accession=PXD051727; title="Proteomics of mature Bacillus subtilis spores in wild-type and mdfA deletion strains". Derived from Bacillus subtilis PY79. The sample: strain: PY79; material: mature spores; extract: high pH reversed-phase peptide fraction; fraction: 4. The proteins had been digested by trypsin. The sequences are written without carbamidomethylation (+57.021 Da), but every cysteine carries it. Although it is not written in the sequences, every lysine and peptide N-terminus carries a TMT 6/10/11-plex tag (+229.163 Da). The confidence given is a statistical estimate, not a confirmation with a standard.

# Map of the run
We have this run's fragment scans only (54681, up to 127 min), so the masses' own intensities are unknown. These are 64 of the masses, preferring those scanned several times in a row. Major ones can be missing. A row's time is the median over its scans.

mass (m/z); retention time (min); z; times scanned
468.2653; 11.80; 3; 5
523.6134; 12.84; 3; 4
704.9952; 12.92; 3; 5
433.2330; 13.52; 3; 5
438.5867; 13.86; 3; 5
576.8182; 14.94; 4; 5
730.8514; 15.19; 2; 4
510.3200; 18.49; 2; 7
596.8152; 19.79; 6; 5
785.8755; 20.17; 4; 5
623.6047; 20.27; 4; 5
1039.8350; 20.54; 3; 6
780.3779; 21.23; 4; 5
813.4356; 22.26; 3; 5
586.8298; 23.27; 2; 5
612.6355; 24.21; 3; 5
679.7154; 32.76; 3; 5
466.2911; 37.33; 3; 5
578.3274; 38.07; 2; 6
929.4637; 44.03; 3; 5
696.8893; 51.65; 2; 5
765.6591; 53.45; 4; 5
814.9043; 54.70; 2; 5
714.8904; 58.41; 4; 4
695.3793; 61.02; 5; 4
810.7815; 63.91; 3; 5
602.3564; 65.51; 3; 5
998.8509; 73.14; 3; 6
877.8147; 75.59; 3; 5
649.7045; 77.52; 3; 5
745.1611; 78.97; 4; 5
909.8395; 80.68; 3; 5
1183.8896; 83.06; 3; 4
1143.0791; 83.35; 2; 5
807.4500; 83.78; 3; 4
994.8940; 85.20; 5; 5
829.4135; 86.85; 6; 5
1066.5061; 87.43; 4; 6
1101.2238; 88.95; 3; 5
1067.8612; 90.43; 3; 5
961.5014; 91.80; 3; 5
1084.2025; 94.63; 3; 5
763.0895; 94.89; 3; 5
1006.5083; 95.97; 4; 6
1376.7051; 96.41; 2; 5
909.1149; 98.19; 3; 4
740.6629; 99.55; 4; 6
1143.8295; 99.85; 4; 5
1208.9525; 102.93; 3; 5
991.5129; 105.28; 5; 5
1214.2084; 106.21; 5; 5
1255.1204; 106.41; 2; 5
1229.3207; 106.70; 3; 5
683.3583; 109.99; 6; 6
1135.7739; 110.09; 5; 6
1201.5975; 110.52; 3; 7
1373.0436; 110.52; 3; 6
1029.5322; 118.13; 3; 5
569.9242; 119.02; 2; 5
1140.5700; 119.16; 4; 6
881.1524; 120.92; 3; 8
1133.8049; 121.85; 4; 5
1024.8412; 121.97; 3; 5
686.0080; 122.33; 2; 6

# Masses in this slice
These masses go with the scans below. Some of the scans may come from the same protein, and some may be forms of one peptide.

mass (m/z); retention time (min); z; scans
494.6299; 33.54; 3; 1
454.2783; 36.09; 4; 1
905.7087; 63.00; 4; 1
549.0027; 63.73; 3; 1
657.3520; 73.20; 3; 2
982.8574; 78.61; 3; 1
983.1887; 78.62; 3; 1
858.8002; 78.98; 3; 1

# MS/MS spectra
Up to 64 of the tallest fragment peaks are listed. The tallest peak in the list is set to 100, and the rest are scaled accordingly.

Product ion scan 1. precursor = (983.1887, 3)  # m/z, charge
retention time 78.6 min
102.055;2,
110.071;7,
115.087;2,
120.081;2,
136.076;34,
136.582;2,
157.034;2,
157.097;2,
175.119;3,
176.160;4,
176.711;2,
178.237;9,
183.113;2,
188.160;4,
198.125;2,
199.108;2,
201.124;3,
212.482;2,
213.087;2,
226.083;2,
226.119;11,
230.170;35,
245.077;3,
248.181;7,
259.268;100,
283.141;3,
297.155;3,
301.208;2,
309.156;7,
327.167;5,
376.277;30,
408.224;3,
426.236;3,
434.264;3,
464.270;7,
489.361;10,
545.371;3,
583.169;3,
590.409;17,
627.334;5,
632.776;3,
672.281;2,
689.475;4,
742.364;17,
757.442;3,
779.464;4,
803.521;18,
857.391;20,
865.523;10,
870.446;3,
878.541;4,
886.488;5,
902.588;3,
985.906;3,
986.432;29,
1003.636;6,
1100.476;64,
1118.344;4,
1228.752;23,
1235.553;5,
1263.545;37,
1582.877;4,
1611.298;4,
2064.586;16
Proposed sequence: AYYDDENYVVTGVPQTVNVTIK as its M+1 isotope [99%]
From: CdaA regulatory protein CdaR (cdaR, O34659)
Peak annotations: b7 1100.476, b8 1263.545, intact tag 230.170, imm(Y) 136.076, y1 376.277, b6 986.432, y9 1228.752, b5 857.391, y5 803.521, b4 742.364, y3 590.409, int. PQ 226.119, y2 489.361, int. PQT-H2O 309.156, b2 464.270, y7 1003.636, int. PQT 327.167, b3 627.334, y4 689.475, y6 902.588, int. VPQT 426.236, int. VT 201.124, int. DE 245.077, b1 301.208, int. PQ-CO 198.125, int. VT-H2O 183.113, imm(E) 102.055, int. GV 157.097

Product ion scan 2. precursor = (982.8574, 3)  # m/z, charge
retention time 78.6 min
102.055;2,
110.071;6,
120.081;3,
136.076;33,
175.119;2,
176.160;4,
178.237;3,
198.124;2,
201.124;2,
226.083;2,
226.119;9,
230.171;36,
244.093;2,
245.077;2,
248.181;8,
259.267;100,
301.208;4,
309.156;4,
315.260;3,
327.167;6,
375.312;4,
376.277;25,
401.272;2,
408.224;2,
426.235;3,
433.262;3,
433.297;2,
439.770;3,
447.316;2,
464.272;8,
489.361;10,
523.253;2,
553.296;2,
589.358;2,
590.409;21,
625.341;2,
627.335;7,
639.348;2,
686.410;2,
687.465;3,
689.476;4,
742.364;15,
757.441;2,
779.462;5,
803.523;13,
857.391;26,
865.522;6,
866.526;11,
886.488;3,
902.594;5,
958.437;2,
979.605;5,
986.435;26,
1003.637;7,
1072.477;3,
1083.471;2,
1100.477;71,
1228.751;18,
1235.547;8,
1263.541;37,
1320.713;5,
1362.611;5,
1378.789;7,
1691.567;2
Proposed sequence: AYYDDENYVVTGVPQTVNVTIK [99%]
From: CdaA regulatory protein CdaR (cdaR, O34659)
Peak annotations: b7 1100.477, b8 1263.541, intact tag 230.171, imm(Y) 136.076, b6 986.435, b5 857.391, y1 376.277, y3 590.409, y9 1228.751, b4 742.364, y5 803.523, y2 489.361, int. PQ 226.119, a8 1235.547, b2 464.272, b3 627.335, y7 1003.637, int. PQT 327.167, y6 902.594, b9 1362.611, y4 689.476, b1 301.208, int. PQT-H2O 309.156, a7 1072.477, int. VPQT 426.235, imm(E) 102.055, int. EN 244.093, int. DE 245.077, int. VT 201.124, int. PQ-CO 198.124, a6 958.437, int. PQTVNV 639.348, int. EN-H2O 226.083

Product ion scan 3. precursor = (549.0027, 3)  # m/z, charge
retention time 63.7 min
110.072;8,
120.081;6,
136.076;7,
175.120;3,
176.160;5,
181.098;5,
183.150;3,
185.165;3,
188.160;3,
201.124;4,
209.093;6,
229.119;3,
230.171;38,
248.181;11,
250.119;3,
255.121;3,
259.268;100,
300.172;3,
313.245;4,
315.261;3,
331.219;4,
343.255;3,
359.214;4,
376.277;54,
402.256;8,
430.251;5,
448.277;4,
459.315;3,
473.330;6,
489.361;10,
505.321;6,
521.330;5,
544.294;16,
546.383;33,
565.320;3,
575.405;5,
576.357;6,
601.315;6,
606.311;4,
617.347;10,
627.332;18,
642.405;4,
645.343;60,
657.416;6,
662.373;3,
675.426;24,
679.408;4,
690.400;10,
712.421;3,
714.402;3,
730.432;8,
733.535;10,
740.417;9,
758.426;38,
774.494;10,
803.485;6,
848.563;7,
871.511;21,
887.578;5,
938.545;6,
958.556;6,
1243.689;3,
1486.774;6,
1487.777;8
Proposed sequence: EANTILVEGIK [99%]
From: Probable RNA methyltransferase YabB (yabB, P37543)
Peak annotations: b4 645.343, y1 376.277, intact tag 230.171, b5 758.426, y3 546.383, y4 675.426, b6 871.511, b4-H2O 627.332, b3 544.294, y2 489.361, y5 774.494, a4 617.347, b5-H2O 740.417, a2 402.256, a5 730.432, y4-H2O 657.416, y6 887.578, b2 430.251, a1 331.219, int. VE-CO 201.124, b1 359.214, int. VE 229.119

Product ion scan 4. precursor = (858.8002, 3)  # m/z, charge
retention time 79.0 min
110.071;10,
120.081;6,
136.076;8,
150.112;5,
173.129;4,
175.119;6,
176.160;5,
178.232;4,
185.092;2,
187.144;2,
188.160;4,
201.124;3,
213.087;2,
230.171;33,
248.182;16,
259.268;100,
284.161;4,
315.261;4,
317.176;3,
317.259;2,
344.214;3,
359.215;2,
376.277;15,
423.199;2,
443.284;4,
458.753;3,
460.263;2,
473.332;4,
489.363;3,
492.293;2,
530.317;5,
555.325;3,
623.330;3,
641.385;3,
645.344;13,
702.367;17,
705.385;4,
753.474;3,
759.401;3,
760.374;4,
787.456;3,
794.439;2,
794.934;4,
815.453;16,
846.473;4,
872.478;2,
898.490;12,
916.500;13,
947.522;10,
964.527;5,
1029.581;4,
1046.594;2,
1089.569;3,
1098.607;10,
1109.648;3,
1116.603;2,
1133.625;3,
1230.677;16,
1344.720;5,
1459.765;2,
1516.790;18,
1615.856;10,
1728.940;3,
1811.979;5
Proposed sequence: NVSDGLTISIN(+0.98)PSVTTVTIQER [65%]; or NVSDGLTISINPSVTTVTIQER as its M+1 isotope [30%]
The extra dalton could be deamidation or an isotope peak.
From: CdaA regulatory protein CdaR (cdaR, O34659)
Peak annotations (top candidate): intact tag 230.171, b5 702.367, b6 815.453, y11 1230.677, b4 645.344, b7 916.500, b7-H2O 898.490, b9-H2O 1098.607, y8 947.522, y1 175.119, b11 1344.720, b16-H2O 1811.979, b3 530.317, b2 443.284, int. PSV 284.161, y7 846.473, b8 1029.581, a6 787.456, b15 1728.940, b1 344.214, y10 1133.625, y9 1046.594

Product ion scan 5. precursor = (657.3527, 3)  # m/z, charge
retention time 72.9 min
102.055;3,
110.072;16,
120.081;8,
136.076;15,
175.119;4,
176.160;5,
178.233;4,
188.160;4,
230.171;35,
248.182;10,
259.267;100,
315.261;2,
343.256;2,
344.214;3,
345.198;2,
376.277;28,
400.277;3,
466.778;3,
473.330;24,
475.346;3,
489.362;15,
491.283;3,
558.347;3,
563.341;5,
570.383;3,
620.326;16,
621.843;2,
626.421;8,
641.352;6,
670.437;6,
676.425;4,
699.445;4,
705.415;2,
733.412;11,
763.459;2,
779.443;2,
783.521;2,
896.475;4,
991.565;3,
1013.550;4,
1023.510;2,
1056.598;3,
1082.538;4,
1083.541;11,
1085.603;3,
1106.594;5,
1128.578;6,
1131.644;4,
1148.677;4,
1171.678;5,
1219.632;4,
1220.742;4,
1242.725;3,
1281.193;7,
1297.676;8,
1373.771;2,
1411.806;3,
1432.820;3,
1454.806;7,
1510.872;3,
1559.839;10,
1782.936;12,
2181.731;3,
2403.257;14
Proposed sequence: NFEIYADMEHLK as its M+2 isotope [99%]
From: CdaA regulatory protein CdaR (cdaR, O34659)
Peak annotations: intact tag 230.171, y1 376.277, b3 620.326, imm(H) 110.072, imm(Y) 136.076, y2 489.362, b4 733.412, b7 13C 1083.541, y3 626.421, imm(F) 120.081, b5 896.475, b7 1082.538, b1 344.214, b2 491.283, imm(E) 102.055, a4 705.415

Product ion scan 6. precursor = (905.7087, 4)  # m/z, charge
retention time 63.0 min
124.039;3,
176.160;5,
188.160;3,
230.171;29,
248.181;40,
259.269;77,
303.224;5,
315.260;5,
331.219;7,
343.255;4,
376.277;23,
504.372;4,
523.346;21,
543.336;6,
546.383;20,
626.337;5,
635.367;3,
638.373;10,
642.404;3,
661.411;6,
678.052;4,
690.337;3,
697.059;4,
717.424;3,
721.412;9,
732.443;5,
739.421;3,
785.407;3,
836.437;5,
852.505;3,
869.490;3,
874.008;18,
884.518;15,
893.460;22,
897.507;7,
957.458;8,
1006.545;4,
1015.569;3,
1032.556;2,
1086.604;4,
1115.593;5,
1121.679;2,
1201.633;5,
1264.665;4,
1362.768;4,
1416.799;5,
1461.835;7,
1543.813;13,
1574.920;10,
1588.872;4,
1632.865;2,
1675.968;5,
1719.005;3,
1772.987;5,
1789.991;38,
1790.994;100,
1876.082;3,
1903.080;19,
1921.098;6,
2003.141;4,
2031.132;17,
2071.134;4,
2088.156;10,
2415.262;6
Proposed sequence: no peptide assigned

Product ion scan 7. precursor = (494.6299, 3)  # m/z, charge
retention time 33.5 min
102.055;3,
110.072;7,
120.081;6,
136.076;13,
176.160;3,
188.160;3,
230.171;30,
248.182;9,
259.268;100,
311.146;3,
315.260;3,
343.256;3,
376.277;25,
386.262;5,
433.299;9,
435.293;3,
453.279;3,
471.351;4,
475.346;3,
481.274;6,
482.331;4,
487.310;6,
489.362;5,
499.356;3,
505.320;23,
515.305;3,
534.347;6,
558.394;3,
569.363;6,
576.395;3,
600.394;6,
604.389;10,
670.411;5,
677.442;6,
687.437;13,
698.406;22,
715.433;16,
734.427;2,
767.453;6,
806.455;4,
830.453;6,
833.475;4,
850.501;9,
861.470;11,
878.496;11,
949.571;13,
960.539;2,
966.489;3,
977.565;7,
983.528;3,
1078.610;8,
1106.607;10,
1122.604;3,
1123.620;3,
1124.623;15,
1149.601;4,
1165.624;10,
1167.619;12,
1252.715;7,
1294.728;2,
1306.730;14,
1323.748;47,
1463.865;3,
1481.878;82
Proposed sequence: IRSEYVEK [99%]
From: Uncharacterized transferase YtoA (ytoA, O34696)
Peak annotations: parent 1481.878, intact tag 230.171, y1 376.277, y2 505.320, b4-NH3 698.406, b4 715.433, imm(Y) 136.076, a4 687.437, a6 949.571, b5 878.496, b5-NH3 861.470, y3 604.389, b7 1106.607, a5 850.501, a7 1078.610, b6 977.565, y4 767.453, y2-H2O 487.310, b3-NH3 569.363, b2-NH3 482.331, a3 558.394, imm(E) 102.055, b2 499.356, y6 983.528, a1 315.260, b1 343.256, y7-NH3 1122.604, b6-NH3 960.539

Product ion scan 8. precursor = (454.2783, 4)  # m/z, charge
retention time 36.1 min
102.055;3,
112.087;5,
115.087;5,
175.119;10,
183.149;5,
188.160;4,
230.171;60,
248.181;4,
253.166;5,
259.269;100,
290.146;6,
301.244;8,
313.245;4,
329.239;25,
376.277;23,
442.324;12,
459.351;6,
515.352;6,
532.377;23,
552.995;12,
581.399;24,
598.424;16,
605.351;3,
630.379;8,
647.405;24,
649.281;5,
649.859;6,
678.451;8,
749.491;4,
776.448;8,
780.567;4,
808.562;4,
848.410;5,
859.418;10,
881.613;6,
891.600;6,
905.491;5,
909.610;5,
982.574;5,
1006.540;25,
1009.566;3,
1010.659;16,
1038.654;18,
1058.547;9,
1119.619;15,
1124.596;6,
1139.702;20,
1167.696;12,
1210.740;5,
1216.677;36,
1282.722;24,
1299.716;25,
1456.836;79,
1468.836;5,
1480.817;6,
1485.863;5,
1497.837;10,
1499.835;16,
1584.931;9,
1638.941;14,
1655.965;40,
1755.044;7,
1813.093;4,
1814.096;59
Proposed sequence: VIRPLTEEDRK [99%]
From: Uncharacterized transferase YtoA (ytoA, O34696)
Peak annotations: intact tag 230.171, parent 1814.096, y8 1216.677, y6 1006.540, b1 329.239, y3 647.405, b9 1282.722, b3-NH3 581.399, y2 532.377, y1 376.277, a8 1139.702, b7 1038.654, a7 1010.659, b3 598.424, y7 1119.619, b8 1167.696, b2 442.324, b4-NH3 678.451, y3-NH3 630.379, a1 301.244, y4 776.448, y2-NH3 515.352, b6-H2O 891.600, a6 881.613, b6 909.610, imm(R-NH3) 112.087, y10-NH3 1468.836, y10 1485.863, y5 905.491, a5 780.567, b5 808.562, imm(E) 102.055

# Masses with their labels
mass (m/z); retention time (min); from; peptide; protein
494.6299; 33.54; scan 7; IRSEYVEK; ytoA
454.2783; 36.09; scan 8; VIRPLTEEDRK; ytoA
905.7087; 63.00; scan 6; unknown; -
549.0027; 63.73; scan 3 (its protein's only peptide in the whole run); EANTILVEGIK; yabB (rests on one peptide)
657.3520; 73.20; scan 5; NFEIYADMEHLK as its M+2 isotope; cdaR
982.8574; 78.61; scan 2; AYYDDENYVVTGVPQTVNVTIK; cdaR
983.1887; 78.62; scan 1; AYYDDENYVVTGVPQTVNVTIK as its M+1 isotope; cdaR
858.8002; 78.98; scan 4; NVSDGLTISIN(+0.98)PSVTTVTIQER (uncertain); cdaR

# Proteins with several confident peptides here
- Scans 1, 2, 4 and 5: 3 peptides of CdaA regulatory protein CdaR (cdaR, O34659). These scans cover residues 59-80, 94-105 and 117-138 of its 483 residues.
- Scans 7 and 8: 2 peptides of Uncharacterized transferase YtoA (ytoA, O34696). These scans cover residues 139-149 and 154-161 of its 171 residues.